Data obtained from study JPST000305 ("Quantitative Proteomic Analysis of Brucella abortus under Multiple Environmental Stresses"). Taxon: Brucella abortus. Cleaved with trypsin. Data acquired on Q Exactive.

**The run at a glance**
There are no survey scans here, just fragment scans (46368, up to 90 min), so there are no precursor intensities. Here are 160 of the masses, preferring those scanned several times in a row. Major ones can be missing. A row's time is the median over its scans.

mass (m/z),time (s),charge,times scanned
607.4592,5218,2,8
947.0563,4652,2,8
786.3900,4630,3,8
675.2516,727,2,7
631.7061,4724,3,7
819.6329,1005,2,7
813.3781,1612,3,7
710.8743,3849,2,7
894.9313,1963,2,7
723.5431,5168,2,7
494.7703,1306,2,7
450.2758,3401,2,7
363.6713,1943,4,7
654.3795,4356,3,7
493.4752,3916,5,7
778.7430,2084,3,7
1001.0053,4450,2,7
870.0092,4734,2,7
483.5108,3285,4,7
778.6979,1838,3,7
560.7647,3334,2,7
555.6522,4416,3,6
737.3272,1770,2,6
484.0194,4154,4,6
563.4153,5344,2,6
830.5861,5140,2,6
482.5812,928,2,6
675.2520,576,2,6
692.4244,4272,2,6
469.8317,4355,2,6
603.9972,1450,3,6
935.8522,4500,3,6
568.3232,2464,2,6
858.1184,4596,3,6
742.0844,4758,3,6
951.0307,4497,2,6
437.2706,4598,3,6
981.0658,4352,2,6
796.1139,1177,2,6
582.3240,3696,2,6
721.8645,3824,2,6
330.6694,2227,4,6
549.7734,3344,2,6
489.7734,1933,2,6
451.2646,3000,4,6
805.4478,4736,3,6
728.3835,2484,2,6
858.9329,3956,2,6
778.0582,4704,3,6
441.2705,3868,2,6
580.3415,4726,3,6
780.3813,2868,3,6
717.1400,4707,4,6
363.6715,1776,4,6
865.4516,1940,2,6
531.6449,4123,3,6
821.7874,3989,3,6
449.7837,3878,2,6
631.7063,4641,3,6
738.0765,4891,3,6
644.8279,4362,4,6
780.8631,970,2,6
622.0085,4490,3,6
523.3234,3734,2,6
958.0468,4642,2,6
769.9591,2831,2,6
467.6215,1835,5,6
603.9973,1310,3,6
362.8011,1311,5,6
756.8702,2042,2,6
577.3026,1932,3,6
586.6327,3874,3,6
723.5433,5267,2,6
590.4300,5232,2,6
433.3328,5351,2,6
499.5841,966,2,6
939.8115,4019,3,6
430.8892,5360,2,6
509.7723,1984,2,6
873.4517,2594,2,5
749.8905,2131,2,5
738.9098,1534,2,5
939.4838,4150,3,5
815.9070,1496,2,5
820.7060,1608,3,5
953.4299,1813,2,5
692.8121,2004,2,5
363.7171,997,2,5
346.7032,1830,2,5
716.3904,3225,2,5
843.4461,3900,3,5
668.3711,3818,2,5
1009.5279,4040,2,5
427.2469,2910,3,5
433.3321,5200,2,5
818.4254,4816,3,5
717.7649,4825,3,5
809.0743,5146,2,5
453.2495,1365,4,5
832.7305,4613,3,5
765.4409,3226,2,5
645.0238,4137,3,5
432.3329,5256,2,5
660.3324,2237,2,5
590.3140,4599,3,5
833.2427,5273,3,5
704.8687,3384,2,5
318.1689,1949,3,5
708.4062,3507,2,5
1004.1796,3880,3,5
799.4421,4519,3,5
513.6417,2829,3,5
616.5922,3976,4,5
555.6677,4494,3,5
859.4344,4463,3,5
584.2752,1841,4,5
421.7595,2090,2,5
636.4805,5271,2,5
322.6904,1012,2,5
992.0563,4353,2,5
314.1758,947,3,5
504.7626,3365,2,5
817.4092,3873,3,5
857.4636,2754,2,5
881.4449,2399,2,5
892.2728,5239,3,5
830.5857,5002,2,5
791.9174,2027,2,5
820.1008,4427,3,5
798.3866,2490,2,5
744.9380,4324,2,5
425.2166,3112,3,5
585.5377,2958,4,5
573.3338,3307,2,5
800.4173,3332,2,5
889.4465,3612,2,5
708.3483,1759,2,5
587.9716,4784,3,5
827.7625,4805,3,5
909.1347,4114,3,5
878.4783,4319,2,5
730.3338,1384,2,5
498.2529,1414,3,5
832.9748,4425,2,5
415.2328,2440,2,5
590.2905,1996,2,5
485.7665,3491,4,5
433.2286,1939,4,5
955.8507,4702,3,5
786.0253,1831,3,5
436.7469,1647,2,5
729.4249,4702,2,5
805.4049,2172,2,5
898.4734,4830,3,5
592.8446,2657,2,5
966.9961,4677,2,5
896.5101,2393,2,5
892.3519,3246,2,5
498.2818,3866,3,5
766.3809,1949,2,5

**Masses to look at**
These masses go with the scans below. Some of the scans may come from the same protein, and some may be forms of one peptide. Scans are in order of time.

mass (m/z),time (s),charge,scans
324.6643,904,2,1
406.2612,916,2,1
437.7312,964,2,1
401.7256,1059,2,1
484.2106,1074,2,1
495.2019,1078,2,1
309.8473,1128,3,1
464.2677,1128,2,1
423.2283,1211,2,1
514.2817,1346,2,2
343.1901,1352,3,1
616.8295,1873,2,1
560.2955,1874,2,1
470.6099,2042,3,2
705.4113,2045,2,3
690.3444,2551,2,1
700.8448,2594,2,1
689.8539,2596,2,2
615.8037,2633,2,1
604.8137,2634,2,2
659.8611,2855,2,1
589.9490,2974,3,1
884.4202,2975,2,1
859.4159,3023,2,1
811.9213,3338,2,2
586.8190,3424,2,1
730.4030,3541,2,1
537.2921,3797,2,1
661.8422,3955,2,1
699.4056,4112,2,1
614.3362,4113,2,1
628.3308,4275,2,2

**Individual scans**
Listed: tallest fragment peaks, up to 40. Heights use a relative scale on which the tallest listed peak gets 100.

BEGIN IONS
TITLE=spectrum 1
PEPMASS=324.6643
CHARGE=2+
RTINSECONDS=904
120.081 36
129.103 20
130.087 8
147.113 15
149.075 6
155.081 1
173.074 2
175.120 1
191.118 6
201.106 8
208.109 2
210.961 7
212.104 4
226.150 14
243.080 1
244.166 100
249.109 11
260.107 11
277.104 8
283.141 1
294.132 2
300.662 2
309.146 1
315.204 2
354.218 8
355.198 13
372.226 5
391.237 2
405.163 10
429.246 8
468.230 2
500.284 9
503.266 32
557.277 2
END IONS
Ranking: no peptide assigned

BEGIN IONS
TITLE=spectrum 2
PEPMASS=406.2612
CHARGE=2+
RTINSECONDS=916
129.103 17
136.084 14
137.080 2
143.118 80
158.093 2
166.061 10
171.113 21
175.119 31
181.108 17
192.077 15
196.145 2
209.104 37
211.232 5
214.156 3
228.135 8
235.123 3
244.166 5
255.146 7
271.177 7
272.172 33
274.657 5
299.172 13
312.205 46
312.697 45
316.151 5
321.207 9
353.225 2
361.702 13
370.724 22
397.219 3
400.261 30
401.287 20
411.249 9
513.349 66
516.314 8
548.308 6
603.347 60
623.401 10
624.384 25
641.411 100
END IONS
Ranking:
- AVQLKPR - 99%
Annotation: y_1 175.119 | y_2 272.172 | y_4 513.349 | y_5 641.411 | y_5^2 321.207 | b_2 171.113 | b_3 299.172 | y_1-NH3 158.093 | y_2-NH3 255.146 | y_5-NH3 624.384 | y_5-NH3^2 312.697 | a_2 143.118 | a_3 271.177 | int. VQ 228.135

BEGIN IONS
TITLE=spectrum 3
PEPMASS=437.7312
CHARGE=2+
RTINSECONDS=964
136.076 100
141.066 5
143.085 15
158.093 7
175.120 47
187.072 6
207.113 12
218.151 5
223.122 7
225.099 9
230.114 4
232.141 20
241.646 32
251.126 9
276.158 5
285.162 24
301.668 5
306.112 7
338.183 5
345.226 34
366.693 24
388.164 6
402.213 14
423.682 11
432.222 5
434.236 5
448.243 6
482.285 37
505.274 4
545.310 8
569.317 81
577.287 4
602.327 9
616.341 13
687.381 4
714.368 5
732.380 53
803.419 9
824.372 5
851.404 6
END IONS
Ranking:
- AAYSHIGR - 99%
Annotation: y_1 175.120 | y_2 232.141 | y_3 345.226 | y_4 482.285 | y_4^2 241.646 | y_5 569.317 | y_5^2 285.162 | y_6 732.380 | y_6^2 366.693 | y_7 803.419 | y_7^2 402.213 | y_1-NH3 158.093 | y_5-H2O^2 276.158 | y_6-H2O 714.368 | int. SH 225.099 | int. SHI 338.183 | int. YSH 388.164 | imm. Y 136.076

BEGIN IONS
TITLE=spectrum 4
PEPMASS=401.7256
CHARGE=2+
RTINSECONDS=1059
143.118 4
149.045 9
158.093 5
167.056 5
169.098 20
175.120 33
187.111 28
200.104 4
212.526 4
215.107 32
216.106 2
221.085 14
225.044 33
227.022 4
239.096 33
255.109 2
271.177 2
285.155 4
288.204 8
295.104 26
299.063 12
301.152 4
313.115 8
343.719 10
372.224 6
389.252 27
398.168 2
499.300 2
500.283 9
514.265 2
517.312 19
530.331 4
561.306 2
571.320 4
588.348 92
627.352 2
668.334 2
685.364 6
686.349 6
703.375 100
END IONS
Ranking:
- VDAQTIR - 99%
Annotation: y_1 175.120 | y_2 288.204 | y_3 389.252 | y_4 517.312 | y_5 588.348 | y_6 703.375 | y_1-NH3 158.093 | y_2-NH3 271.177 | y_3-NH3 372.224 | y_4-H2O 499.300 | y_4-NH3 500.283 | y_5-NH3 571.320 | y_6-H2O 685.364 | y_6-NH3 686.349 | a_2 187.111 | int. AQ 200.104 | int. AQT 301.152

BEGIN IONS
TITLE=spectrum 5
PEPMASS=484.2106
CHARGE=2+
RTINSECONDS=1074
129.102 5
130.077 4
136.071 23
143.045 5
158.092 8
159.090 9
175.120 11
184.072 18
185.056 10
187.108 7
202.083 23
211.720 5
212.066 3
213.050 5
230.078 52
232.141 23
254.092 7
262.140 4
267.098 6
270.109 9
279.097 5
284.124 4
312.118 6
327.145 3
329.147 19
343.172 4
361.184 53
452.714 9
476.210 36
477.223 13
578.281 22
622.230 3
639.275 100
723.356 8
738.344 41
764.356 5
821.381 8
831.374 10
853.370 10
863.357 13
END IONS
Ranking:
- NDVYDEGR - 99%
Annotation: y_1 175.120 | y_2 232.141 | y_3 361.184 | y_4 476.210 | y_5 639.275 | y_6 738.344 | y_7 853.370 | b_2 230.078 | b_3 329.147 | y_1-NH3 158.092 | y_3-H2O 343.172 | b_2-H2O 212.066 | b_2-NH3 213.050 | b_3-NH3 312.118 | a_2 202.083 | int. YD 279.097

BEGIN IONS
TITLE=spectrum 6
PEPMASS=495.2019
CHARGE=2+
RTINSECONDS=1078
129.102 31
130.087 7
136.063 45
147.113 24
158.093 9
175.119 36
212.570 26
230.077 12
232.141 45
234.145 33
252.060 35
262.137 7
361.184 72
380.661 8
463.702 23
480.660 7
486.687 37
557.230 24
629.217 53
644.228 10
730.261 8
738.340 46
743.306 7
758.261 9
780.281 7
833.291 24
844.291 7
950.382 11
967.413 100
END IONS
Compared with scan 5, this peptide measures about 21.98 Da heavier. Recurring here: that scan's y_1, y_2, y_3 and y_6. Moved by the same mass: that scan's b_2 to 252.060.
Ranking:
- NDVYDEGR plus a sodium ion in place of a proton (+21.982 Da), site not determined - 90%
Annotation: y_1 175.119 | y_2 232.141 | y_3 361.184 | y_6 738.340 | b_2 252.060 | b_5 629.217 | b_6 758.261 | y_1-NH3 158.093 | prec-NH3^2 486.687

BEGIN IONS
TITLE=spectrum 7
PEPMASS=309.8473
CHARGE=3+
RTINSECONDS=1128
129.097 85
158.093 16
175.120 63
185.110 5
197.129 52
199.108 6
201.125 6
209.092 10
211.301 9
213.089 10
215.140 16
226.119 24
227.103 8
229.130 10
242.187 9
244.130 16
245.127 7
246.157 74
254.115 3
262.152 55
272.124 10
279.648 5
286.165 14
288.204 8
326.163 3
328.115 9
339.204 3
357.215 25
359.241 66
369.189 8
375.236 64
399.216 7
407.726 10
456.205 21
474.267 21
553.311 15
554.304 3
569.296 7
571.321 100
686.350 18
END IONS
Ranking:
- IKDPDLAR - 99%
Annotation: y_1 175.120 | y_2 246.157 | y_3 359.241 | y_4 474.267 | y_5 571.321 | y_5^2 286.165 | y_6 686.350 | y_7^2 407.726 | b_2 242.187 | b_3 357.215 | b_5 569.296 | y_1-NH3 158.093 | y_2-NH3 229.130 | y_5-H2O 553.311 | y_7-NH3^2 399.216 | b_3-H2O 339.204 | int. DP 213.089 | int. KD 244.130 | int. DPD 328.115

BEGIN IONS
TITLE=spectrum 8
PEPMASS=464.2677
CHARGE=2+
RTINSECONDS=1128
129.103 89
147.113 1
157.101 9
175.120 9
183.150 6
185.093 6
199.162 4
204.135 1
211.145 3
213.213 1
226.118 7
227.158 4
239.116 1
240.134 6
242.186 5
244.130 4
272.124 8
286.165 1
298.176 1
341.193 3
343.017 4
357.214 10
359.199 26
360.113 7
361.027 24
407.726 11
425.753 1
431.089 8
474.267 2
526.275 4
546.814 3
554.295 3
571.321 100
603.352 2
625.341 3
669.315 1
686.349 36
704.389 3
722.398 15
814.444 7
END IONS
The same neutral mass as scan 7, in a different charge state and at about the same time. The peaks in common include scan 7's b_2, b_3, y_1, y_4, y_5, y_5^2, y_6 and y_7^2.
Ranking:
- IKDPDLAR - 99%
Annotation: y_1 175.120 | y_4 474.267 | y_5 571.321 | y_5^2 286.165 | y_6 686.349 | y_7 814.444 | y_7^2 407.726 | b_2 242.186 | b_3 357.214 | y_5-NH3 554.295 | int. KD 244.130

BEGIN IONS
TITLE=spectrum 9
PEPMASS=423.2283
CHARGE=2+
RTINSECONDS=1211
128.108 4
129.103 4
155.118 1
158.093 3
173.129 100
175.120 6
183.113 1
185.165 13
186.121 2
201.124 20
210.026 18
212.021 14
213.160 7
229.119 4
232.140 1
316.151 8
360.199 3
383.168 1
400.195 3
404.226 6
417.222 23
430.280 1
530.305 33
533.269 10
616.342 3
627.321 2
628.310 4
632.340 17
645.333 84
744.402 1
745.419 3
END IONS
Ranking:
- TVDLGQGR - 99%
Annotation: y_1 175.120 | y_2 232.140 | y_3 360.199 | y_4 417.222 | y_5 530.305 | y_6 645.333 | y_7 744.402 | b_2 201.124 | b_3 316.151 | y_1-NH3 158.093 | y_4-NH3 400.195 | y_6-H2O 627.321 | y_6-NH3 628.310 | b_2-H2O 183.113 | a_2 173.129 | int. DL 229.119
Likely interfering peptide: VLVEGTAR, 2+, precursor 422.75. Ions: b_2 213.160 | y_4 404.226 | y_5 533.269 | y_6 632.340 | y_7 745.419

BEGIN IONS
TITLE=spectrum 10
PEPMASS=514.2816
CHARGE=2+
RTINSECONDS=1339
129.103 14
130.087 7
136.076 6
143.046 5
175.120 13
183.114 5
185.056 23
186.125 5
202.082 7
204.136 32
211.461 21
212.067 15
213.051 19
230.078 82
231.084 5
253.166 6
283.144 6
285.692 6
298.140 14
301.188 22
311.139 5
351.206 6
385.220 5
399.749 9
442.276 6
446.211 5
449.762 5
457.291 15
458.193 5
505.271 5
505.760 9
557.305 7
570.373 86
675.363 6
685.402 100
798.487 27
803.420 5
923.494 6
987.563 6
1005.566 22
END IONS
Ranking:
- DNIDIRPGK - 99%
Annotation: y_2 204.136 | y_3 301.188 | y_4 457.291 | y_5 570.373 | y_5^2 285.692 | y_6 685.402 | y_7 798.487 | y_7^2 399.749 | b_2 230.078 | b_4 458.193 | y_1-H2O 129.103 | y_1-NH3 130.087 | y_2-H2O 186.125 | b_2-H2O 212.067 | b_2-NH3 213.051 | a_2 202.082 | prec-H2O^2 505.271 | prec-NH3^2 505.760 | int. DIR 385.220

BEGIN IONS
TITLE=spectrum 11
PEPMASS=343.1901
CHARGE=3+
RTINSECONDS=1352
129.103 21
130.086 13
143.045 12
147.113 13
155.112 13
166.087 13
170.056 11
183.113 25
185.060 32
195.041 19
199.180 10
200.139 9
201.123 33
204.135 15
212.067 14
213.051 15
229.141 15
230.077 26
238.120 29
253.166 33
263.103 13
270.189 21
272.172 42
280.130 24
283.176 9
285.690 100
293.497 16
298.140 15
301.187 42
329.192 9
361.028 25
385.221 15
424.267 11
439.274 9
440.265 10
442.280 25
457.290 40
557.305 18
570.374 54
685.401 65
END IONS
Same neutral mass as scan 10, at another charge and at about the same time. Shared peaks include that scan's b_2, y_2, y_3, y_4, y_5, y_5^2 and y_6.
Ranking:
- DNIDIRPGK - 99%
Annotation: y_1 147.113 | y_2 204.135 | y_3 301.187 | y_4 457.290 | y_5 570.374 | y_5^2 285.690 | y_6 685.401 | b_2 230.077 | y_1-H2O 129.103 | y_1-NH3 130.086 | y_3-H2O 283.176 | y_4-NH3 440.265 | b_2-H2O 212.067 | b_2-NH3 213.051 | int. DIR 385.221 | int. IRPG 424.267

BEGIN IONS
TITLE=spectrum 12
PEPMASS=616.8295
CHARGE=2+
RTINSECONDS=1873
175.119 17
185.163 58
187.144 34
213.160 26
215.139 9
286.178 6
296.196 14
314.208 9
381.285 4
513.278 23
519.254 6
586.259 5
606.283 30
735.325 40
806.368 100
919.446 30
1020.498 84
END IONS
Ranking:
- LVTLAESSQER - 99%
Annotation: y_1 175.119 | y_4 519.254 | y_5 606.283 | y_6 735.325 | y_7 806.368 | y_8 919.446 | y_9 1020.498 | b_2 213.160 | b_3 314.208 | b_3-H2O 296.196 | a_2 185.163 | int. TL-CO 187.144 | int. TL 215.139 | int. TLA 286.178

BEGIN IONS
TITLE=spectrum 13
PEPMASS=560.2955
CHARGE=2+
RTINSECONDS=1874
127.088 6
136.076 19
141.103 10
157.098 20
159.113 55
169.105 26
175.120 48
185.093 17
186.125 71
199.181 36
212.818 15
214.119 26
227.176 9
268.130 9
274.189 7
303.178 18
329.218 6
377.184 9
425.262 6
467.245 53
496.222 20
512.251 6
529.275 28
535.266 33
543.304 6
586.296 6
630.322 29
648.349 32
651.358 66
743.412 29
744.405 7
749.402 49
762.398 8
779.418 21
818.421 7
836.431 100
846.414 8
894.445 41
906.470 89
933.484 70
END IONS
Ranking:
- SVPSTIC[Carbamidomethyl]TVR - 99%
Annotation: y_1 175.120 | y_2 274.189 | y_4 535.266 | y_5 648.349 | y_6 749.402 | y_7 836.431 | y_8 933.484 | y_8^2 467.245 | b_8 846.414 | y_7-H2O 818.421 | a_2 159.113 | int. PS-CO 157.098 | int. PS 185.093

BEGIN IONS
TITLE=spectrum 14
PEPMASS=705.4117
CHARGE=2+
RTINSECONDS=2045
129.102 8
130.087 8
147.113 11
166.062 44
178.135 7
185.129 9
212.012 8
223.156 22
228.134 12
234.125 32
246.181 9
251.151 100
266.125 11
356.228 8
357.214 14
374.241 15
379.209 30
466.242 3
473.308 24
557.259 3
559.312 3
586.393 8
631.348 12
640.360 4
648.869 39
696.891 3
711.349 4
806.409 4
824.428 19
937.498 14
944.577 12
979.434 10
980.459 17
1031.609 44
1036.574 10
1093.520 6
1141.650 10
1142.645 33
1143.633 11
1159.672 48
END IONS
Ranking:
- IHQSGSTLIVQVK - 99%
Annotation: y_1 147.113 | y_2 246.181 | y_3 374.241 | y_4 473.308 | y_5 586.393 | y_9 944.577 | y_10 1031.609 | y_11 1159.672 | y_12^2 648.869 | b_2 251.151 | b_3 379.209 | b_4 466.242 | b_7 711.349 | b_8 824.428 | b_10 1036.574 | y_1-H2O 129.102 | y_1-NH3 130.087 | y_3-H2O 356.228 | y_3-NH3 357.214 | y_11-H2O 1141.650 | y_11-NH3 1142.645 | y_12-NH3^2 640.360 | b_8-H2O 806.409 | a_2 223.156 | prec-NH3^2 696.891 | int. VQ 228.134 | int. HQ 266.125

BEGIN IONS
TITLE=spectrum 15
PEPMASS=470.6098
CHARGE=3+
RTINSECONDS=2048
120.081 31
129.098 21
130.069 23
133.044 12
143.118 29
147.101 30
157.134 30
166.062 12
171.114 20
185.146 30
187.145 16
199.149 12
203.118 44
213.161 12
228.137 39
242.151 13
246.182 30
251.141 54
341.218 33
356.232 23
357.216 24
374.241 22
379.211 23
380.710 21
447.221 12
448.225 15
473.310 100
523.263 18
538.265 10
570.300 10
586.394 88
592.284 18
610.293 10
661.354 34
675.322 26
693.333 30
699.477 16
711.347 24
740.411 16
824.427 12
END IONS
The same neutral mass as scan 14, at another charge and at about the same time. The peaks in common include that scan's b_3, b_7, b_8, y_2, y_3, y_4 and y_5.
Ranking:
- IHQSGSTLIVQVK - 98%
Annotation: y_2 246.182 | y_3 374.241 | y_4 473.310 | y_5 586.394 | y_6 699.477 | b_3 379.211 | b_5 523.263 | b_6 610.293 | b_7 711.347 | b_8 824.427 | y_3-H2O 356.232 | y_3-NH3 357.216 | b_6-H2O 592.284 | b_7-H2O 693.333 | int. IV 213.161 | int. IVQ 341.218

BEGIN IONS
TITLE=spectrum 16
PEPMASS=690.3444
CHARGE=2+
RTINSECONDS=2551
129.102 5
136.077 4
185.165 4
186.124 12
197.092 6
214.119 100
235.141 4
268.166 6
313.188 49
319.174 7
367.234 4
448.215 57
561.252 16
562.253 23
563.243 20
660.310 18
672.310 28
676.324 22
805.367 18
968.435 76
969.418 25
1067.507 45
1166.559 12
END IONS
Ranking:
- VNVVYEIN[Deamidated]EGSR - 99%
Annotation: y_3 319.174 | y_4 448.215 | y_5 563.243 | y_6 676.324 | y_7 805.367 | y_8 968.435 | y_9 1067.507 | y_10 1166.559 | b_2 214.119 | b_3 313.188 | b_2-NH3 197.092 | a_2 186.124 | imm. Y 136.077

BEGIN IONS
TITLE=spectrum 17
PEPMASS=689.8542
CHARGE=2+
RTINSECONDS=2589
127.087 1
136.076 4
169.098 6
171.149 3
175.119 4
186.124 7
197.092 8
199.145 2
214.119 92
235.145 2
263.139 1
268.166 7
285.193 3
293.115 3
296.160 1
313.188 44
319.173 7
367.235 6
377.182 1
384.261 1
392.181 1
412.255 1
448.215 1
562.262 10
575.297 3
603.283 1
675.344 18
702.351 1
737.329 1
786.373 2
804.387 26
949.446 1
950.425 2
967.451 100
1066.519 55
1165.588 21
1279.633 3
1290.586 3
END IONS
Against scan 16, the neutral mass is about 0.98 Da lighter. The peaks in common include that scan's b_2, b_3, y_3 and y_4. Shifted by that mass: that scan's y_5 to 562.262, y_6 to 675.344, y_7 to 804.387, y_8 to 967.451, y_9 to 1066.519.
Ranking:
- VNVVYEINEGSR - 99%
Annotation: y_1 175.119 | y_3 319.173 | y_4 448.215 | y_5 562.262 | y_6 675.344 | y_7 804.387 | y_8 967.451 | y_9 1066.519 | y_10 1165.588 | y_11 1279.633 | b_2 214.119 | b_3 313.188 | b_4 412.255 | y_7-H2O 786.373 | y_8-H2O 949.446 | y_8-NH3 950.425 | b_2-NH3 197.092 | b_3-NH3 296.160 | a_2 186.124 | a_3 285.193 | a_4 384.261 | int. VV-CO 171.149 | int. VV 199.145 | int. VY-CO 235.145 | int. VY 263.139 | int. YE 293.115 | int. VYE 392.181 | imm. Y 136.076

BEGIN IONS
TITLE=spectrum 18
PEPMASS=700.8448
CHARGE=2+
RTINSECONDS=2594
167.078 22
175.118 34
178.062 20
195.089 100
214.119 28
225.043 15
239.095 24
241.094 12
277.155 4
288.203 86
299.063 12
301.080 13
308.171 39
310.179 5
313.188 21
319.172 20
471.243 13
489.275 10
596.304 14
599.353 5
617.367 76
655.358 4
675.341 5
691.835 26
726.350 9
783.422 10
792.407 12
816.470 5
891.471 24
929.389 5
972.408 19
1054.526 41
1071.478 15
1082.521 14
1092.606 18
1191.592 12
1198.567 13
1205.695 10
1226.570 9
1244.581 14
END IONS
Ranking:
- VNVVYEINEGSR, carrying a sodium ion in place of a proton (+21.982 Da) at an undetermined site - 35%
Annotation: y_1 175.118 | y_3 319.172 | y_6 675.341 | b_2 214.119 | b_3 313.188 | b_6 726.350 | b_9 1082.521 | b_11 1226.570 | y_8-NH3 972.408 | y_9-NH3 1071.478 | a_9 1054.526 | a_11 1198.567 | prec-H2O^2 691.835

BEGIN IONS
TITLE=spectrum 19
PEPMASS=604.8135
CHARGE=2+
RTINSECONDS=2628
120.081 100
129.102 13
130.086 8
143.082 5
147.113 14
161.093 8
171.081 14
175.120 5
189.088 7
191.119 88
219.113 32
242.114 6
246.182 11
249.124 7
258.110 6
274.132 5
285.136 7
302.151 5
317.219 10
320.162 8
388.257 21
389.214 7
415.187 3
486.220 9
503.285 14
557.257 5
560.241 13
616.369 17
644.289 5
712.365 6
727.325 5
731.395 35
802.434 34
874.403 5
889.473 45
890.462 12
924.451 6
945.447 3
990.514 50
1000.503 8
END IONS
Ranking:
- AFTSADIDAAVK - 99%
Annotation: y_1 147.113 | y_2 246.182 | y_3 317.219 | y_4 388.257 | y_5 503.285 | y_6 616.369 | y_7 731.395 | y_8 802.434 | y_9 889.473 | y_10 990.514 | b_2 219.113 | b_3 320.162 | y_1-H2O 129.102 | y_1-NH3 130.086 | b_3-H2O 302.151 | b_9-H2O 874.403 | a_2 191.119 | int. AA 143.082 | int. TS-CO 161.093 | int. TS 189.088 | int. FT 249.124 | int. DAA 258.110 | int. ADID 415.187 | imm. F 120.081

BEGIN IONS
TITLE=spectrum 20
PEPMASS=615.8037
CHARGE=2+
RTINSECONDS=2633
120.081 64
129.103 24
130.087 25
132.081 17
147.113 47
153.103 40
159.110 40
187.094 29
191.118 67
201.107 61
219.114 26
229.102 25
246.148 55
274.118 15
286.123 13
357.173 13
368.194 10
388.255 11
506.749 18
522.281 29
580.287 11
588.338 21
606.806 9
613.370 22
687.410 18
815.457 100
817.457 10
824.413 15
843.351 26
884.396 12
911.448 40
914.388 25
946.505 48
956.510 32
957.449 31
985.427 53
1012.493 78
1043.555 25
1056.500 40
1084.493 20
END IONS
Compared with scan 19, this peptide measures about 21.98 Da heavier. Shared peaks include scan 19's b_2, y_1 and y_4. Shifted by that mass: scan 19's y_8 to 824.413, y_9 to 911.448, y_10 to 1012.493.
Ranking:
- AFTSADIDAAVK + a sodium ion in place of a proton (+21.982 Da) (site open) - 90%
Annotation: y_1 147.113 | y_4 388.255 | y_8 824.413 | y_9 911.448 | y_10 1012.493 | y_10^2 506.749 | y_11^2 580.287 | b_2 219.114 | b_8 843.351 | b_9 914.388 | b_10 985.427 | b_11 1084.493 | y_1-H2O 129.103 | y_1-NH3 130.087 | a_2 191.118 | a_11 1056.500 | imm. F 120.081

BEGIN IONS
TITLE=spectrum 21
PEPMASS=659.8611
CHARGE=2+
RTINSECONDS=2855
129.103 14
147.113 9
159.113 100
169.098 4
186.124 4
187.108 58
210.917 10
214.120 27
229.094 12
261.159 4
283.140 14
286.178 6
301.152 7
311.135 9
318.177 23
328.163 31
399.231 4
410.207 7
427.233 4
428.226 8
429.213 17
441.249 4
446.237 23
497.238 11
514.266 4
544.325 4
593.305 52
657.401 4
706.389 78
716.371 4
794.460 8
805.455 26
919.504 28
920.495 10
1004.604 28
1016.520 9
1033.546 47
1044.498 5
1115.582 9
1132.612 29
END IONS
Ranking:
- SVVNNVLFQGNK - 99%
Annotation: y_1 147.113 | y_2 261.159 | y_3 318.177 | y_4 446.237 | y_5 593.305 | y_6 706.389 | y_7 805.455 | y_8 919.504 | y_9 1033.546 | y_10 1132.612 | b_2 187.108 | b_3 286.178 | b_5 514.266 | y_1-H2O 129.103 | y_3-NH3 301.152 | y_4-H2O 428.226 | y_4-NH3 429.213 | y_9-NH3 1016.520 | y_10-NH3 1115.582 | b_2-H2O 169.098 | b_5-NH3 497.238 | a_2 159.113 | int. NN 229.094 | int. VNN 328.163 | int. VVNN 427.233 | int. NNVL 441.249
Likely interfering peptide: VNSAIGGSTNAPIHLNALAR, 3+, precursor 659.36. Ions: b_2 214.120 | y_5 544.325 | y_6 657.401 | y_7 794.460 | y_9 1004.604

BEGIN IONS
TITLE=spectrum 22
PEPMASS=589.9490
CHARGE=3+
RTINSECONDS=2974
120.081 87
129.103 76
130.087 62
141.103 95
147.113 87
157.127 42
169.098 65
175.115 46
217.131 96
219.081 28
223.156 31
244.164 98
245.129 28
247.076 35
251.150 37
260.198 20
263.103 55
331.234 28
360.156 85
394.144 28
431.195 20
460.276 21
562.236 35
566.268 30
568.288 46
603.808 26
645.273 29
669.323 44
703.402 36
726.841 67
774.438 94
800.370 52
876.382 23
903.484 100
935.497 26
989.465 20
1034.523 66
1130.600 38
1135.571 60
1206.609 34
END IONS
Ranking:
- APFDMATMEADKEAIK - 99%
Annotation: y_1 147.113 | y_2 260.198 | y_3 331.234 | y_4 460.276 | y_6 703.402 | y_7 774.438 | y_8 903.484 | y_9 1034.523 | y_10 1135.571 | y_10^2 568.288 | y_11 1206.609 | y_11^2 603.808 | y_12^2 669.323 | y_13^2 726.841 | y_14^2 800.370 | y_15^3 566.268 | b_2 169.098 | b_4 431.195 | b_5 562.236 | y_1-H2O 129.103 | y_1-NH3 130.087 | a_2 141.103 | int. DM-CO 219.081 | int. PF 245.129 | int. DM 247.076 | int. FD 263.103 | int. PFD 360.156 | int. FDM 394.144 | imm. F 120.081

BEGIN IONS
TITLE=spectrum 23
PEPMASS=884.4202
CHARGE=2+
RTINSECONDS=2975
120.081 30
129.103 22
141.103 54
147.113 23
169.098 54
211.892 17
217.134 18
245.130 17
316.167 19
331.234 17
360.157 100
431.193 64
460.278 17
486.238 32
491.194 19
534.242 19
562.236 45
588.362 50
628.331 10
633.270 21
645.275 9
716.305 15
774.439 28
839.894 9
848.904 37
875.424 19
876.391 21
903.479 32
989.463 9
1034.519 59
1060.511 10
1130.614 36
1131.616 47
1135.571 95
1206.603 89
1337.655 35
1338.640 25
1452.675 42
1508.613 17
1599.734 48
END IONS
Same neutral mass as scan 22, in a different charge state and at about the same time. The peaks in common include that scan's y_1, y_3, y_4, y_7, y_8, y_9, y_10 and y_11.
Ranking:
- APFDMATMEADKEAIK - 99%
Annotation: y_1 147.113 | y_3 331.234 | y_4 460.278 | y_7 774.439 | y_8 903.479 | y_9 1034.519 | y_10 1135.571 | y_11 1206.603 | y_12 1337.655 | y_13 1452.675 | y_14 1599.734 | y_15^2 848.904 | b_2 169.098 | b_3 316.167 | b_4 431.193 | b_5 562.236 | b_6 633.270 | y_1-H2O 129.103 | y_15-H2O^2 839.894 | b_7-H2O 716.305 | a_2 141.103 | a_5 534.242 | prec-H2O^2 875.424 | int. PF-CO 217.134 | int. PF 245.130 | int. PFD 360.157 | int. PFDM 491.194 | imm. F 120.081

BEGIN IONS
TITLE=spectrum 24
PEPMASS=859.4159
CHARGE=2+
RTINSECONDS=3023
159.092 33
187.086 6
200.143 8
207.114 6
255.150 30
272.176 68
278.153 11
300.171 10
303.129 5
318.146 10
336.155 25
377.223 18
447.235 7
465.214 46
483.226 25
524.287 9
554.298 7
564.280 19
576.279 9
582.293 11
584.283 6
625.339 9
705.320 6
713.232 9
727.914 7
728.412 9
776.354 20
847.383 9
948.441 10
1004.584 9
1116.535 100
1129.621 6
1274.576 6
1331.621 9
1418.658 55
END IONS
Ranking:
- WLSGGTPATAAEENWK - 99%
Annotation: y_3 447.235 | y_4 576.279 | y_5 705.320 | y_6 776.354 | y_7 847.383 | y_8 948.441 | y_10 1116.535 | y_12 1274.576 | y_13 1331.621 | y_14 1418.658 | b_2 300.171 | b_5-H2O 483.226 | b_6-H2O 584.283 | a_2 272.176 | int. SGGT 303.129 | imm. W 159.092

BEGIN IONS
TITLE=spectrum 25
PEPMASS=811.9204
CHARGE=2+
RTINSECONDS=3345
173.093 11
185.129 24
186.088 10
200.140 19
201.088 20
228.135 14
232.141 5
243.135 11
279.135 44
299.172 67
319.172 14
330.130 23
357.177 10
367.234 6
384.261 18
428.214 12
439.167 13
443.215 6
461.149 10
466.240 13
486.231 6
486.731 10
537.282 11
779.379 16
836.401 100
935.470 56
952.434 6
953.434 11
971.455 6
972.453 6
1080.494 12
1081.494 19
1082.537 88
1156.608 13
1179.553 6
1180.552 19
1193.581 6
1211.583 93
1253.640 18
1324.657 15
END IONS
Ranking:
- IANIEFVGNQAFSGR - 99%
Annotation: y_2 232.141 | y_3 319.172 | y_4 466.240 | y_5 537.282 | y_7 779.379 | y_8 836.401 | y_9 935.470 | y_10 1082.537 | y_11 1211.583 | y_12 1324.657 | b_2 185.129 | b_3 299.172 | y_11-H2O 1193.581 | int. AN 186.088 | int. NI-CO 200.140 | int. NI 228.135 | int. IE 243.135 | int. NIE 357.177 | int. ANIE 428.214

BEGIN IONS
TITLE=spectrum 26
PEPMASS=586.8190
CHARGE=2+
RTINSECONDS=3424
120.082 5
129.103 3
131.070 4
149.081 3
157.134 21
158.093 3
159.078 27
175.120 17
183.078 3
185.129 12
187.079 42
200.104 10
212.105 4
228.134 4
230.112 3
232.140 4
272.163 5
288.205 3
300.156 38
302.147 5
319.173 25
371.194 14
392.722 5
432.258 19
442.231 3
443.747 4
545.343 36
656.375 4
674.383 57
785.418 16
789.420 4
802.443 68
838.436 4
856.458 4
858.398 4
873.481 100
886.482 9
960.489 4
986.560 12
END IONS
Ranking:
- DALAQELLSGR - 99%
Annotation: y_1 175.120 | y_2 232.140 | y_3 319.173 | y_4 432.258 | y_5 545.343 | y_6 674.383 | y_7 802.443 | y_8 873.481 | y_9 986.560 | b_3 300.156 | b_4 371.194 | y_1-NH3 158.093 | y_3-NH3 302.147 | y_6-H2O 656.375 | y_7-NH3 785.418 | y_7-H2O^2 392.722 | y_8-NH3 856.458 | a_2 159.078 | a_3 272.163 | int. AL-CO 157.134 | int. AL 185.129 | int. AQ 200.104 | int. LAQE 442.231

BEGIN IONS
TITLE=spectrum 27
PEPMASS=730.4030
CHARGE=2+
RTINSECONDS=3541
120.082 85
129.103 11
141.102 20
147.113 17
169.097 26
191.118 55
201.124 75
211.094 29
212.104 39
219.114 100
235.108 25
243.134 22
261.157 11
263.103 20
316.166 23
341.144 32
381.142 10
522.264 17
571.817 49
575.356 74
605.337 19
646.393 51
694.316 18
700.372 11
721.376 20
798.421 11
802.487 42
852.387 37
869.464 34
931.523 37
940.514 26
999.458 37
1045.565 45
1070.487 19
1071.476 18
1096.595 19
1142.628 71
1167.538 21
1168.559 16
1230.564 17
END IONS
Ranking:
- AFVPNEGVAPAFLK - 99%
Annotation: y_1 147.113 | y_5 575.356 | y_6 646.393 | y_8 802.487 | y_9 931.523 | y_10 1045.565 | y_11 1142.628 | y_11^2 571.817 | b_2 219.114 | y_1-H2O 129.103 | a_2 191.118 | int. AP-CO 141.102 | int. AP 169.097 | int. PN 212.104 | int. PAF 316.166 | int. PNE 341.144 | imm. F 120.082
Likely interfering peptide: SGFPAFSAGDFAER, 2+, precursor 729.84. Ions: b_7 694.316 | y_8 852.387 | y_9 999.458 | y_10 1070.487

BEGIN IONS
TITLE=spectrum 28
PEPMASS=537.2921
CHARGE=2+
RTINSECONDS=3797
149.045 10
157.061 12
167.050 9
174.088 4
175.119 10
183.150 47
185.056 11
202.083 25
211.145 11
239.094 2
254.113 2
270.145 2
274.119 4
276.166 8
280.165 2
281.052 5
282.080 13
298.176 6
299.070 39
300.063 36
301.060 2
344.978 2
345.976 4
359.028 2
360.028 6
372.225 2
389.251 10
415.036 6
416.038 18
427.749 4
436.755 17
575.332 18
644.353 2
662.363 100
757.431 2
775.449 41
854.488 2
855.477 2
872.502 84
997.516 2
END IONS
Ranking:
- SNPLSWLTR - 99%
Annotation: y_1 175.119 | y_2 276.166 | y_3 389.251 | y_4 575.332 | y_5 662.363 | y_6 775.449 | y_7 872.502 | y_7^2 436.755 | b_2 202.083 | y_3-NH3 372.225 | y_5-H2O 644.353 | y_6-H2O 757.431 | y_7-H2O 854.488 | y_7-NH3 855.477 | y_7-H2O^2 427.749 | b_2-NH3 185.056 | a_2 174.088 | int. PL-CO 183.150 | int. PL 211.145 | int. SW 274.119 | int. PLS-H2O 280.165 | int. PLS 298.176

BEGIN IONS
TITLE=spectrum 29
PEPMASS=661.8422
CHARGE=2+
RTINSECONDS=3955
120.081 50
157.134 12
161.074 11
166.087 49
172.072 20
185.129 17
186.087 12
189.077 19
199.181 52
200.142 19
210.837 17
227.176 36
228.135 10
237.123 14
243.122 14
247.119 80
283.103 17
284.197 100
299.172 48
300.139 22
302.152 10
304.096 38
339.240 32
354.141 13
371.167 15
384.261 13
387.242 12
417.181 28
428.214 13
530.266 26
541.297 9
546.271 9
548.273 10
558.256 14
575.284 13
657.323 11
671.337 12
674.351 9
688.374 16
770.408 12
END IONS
Relative to scan 25, this peptide measures about 300.16 Da lighter. The peaks in common include that scan's b_2 and b_3. Moved by the same mass: that scan's y_4 to 166.087 (y_1 here), y_5 to 237.123 (y_2 here).
Ranking:
- IANIEFVGNQAF - 99%
Annotation: y_1 166.087 | y_2 237.123 | b_2 185.129 | b_3 299.172 | b_5 541.297 | b_6 688.374 | b_6-NH3 671.337 | b_7-NH3 770.408 | a_2 157.134 | int. GNQA 371.167 | int. ANIE 428.214 | imm. F 120.081

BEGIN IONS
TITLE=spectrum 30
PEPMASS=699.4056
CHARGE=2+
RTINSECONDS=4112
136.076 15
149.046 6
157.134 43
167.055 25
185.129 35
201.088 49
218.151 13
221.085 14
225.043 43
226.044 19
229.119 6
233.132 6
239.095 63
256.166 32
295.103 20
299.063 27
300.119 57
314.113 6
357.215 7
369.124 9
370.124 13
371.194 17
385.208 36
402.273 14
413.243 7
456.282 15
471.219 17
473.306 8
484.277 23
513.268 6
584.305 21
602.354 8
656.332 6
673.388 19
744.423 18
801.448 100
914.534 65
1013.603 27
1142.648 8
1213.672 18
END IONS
Ranking:
- AIAEVLGAAEAAIAK - 99%
Annotation: y_2 218.151 | y_4 402.273 | y_5 473.306 | y_6 602.354 | y_7 673.388 | y_8 744.423 | y_9 801.448 | y_10 914.534 | y_11 1013.603 | y_12 1142.648 | y_13 1213.672 | b_2 185.129 | b_3 256.166 | b_4 385.208 | b_5 484.277 | y_5-NH3 456.282 | a_2 157.134 | a_4 357.215 | int. AE 201.088 | int. EV 229.119 | int. IAEV 413.243

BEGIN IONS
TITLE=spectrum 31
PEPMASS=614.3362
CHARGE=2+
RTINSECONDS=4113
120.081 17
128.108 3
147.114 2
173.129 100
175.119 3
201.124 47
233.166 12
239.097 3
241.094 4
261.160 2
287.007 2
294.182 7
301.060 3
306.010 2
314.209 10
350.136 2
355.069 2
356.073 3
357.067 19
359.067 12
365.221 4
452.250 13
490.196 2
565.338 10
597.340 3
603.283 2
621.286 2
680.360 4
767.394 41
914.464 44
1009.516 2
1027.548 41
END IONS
Ranking:
- SILFSDLSAFK - 99%
Annotation: y_1 147.114 | y_2 294.182 | y_3 365.221 | y_4 452.250 | y_5 565.338 | y_6 680.360 | y_7 767.394 | y_8 914.464 | y_9 1027.548 | b_2 201.124 | b_3 314.209 | a_2 173.129 | int. LF-CO 233.166 | int. LF 261.160 | int. FSD 350.136 | imm. F 120.081

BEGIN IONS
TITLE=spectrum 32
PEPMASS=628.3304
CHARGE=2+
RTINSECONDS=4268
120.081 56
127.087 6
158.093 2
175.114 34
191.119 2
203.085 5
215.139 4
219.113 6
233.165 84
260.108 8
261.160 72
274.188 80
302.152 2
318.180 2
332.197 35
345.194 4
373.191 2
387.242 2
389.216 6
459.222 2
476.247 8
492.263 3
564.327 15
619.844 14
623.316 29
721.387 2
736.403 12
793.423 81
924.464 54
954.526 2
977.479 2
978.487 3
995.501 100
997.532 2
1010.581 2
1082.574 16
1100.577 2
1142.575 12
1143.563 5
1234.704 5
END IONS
Ranking:
- LFAMGLFSDVR - 99%
Annotation: y_2 274.188 | y_3 389.216 | y_4 476.247 | y_5 623.316 | y_6 736.403 | y_7 793.423 | y_8 924.464 | y_9 995.501 | y_10 1142.575 | b_2 261.160 | b_3 332.197 | y_1-NH3 158.093 | y_4-NH3 459.222 | a_2 233.165 | int. FA-CO 191.119 | int. AM 203.085 | int. FA 219.113 | int. AMG 260.108 | int. MGL 302.152 | int. GLF 318.180 | int. AMGL 373.191 | imm. F 120.081

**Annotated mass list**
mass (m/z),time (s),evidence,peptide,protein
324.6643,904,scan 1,not assigned,-
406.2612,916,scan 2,AVQLKPR,bamA
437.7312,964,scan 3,AAYSHIGR,bamA
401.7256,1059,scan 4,VDAQTIR,bamA
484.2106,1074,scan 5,NDVYDEGR,bamA
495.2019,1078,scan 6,NDVYDEGR with a sodium ion in place of a proton (+21.982 Da) (unlocalised),bamA
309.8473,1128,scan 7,IKDPDLAR,bamA
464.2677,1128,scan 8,IKDPDLAR,bamA
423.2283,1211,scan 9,TVDLGQGR,bamA
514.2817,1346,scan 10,DNIDIRPGK,bamA
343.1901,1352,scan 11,DNIDIRPGK,bamA
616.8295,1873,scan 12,LVTLAESSQER,hsdS
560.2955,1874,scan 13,SVPSTIC[Carbamidomethyl]TVR,hsdS
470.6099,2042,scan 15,IHQSGSTLIVQVK,bamA
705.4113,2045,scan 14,IHQSGSTLIVQVK,bamA
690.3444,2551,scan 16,VNVVYEIN[Deamidated]EGSR,bamA
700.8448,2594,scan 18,VNVVYEINEGSR with a sodium ion in place of a proton (+21.982 Da); the site is not settled (only a guess),"bamA, if the peptide is right"
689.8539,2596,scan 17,VNVVYEINEGSR,bamA
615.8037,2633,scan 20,AFTSADIDAAVK with a sodium ion in place of a proton (+21.982 Da); the site is not settled,bamA
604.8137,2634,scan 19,AFTSADIDAAVK,bamA
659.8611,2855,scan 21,SVVNNVLFQGNK,bamA
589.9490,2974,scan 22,APFDMATMEADKEAIK,bamA
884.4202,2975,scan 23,APFDMATMEADKEAIK,bamA
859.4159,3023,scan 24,WLSGGTPATAAEENWK,hsdS
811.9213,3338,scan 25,IANIEFVGNQAFSGR,bamA
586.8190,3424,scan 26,DALAQELLSGR,hsdS
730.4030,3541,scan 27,AFVPNEGVAPAFLK,hsdS
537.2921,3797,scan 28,SNPLSWLTR,bamA
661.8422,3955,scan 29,IANIEFVGNQAF,bamA
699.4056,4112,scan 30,AIAEVLGAAEAAIAK,hsdS
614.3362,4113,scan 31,SILFSDLSAFK,hsdS
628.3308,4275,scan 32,LFAMGLFSDVR,bamA

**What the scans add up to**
- Scans 2, 3, 4, 5, 6, 7, 8, 9, 10, 11, 14, 15, 16, 17, 19, 20, 21, 22, 23, 25, 28, 29 and 32: 16 peptides of Outer membrane protein assembly factor BamA (bamA, Q57CY5). These scans cover residues 52-79, 81-104, 107-118, 120-158, 167-186, 189-203 and 214-230 of its 781 residues. Scan 18 may belong here too.
- Scans 12, 13, 24, 26, 27, 30 and 31: 7 peptides of HsdS, type I restriction-modification system, S subunit (hsdS, Q578W5). These scans cover residues 137-147, 158-172, 210-225, 276-285, 294-307, 352-362 and 378-388 of its 407 residues.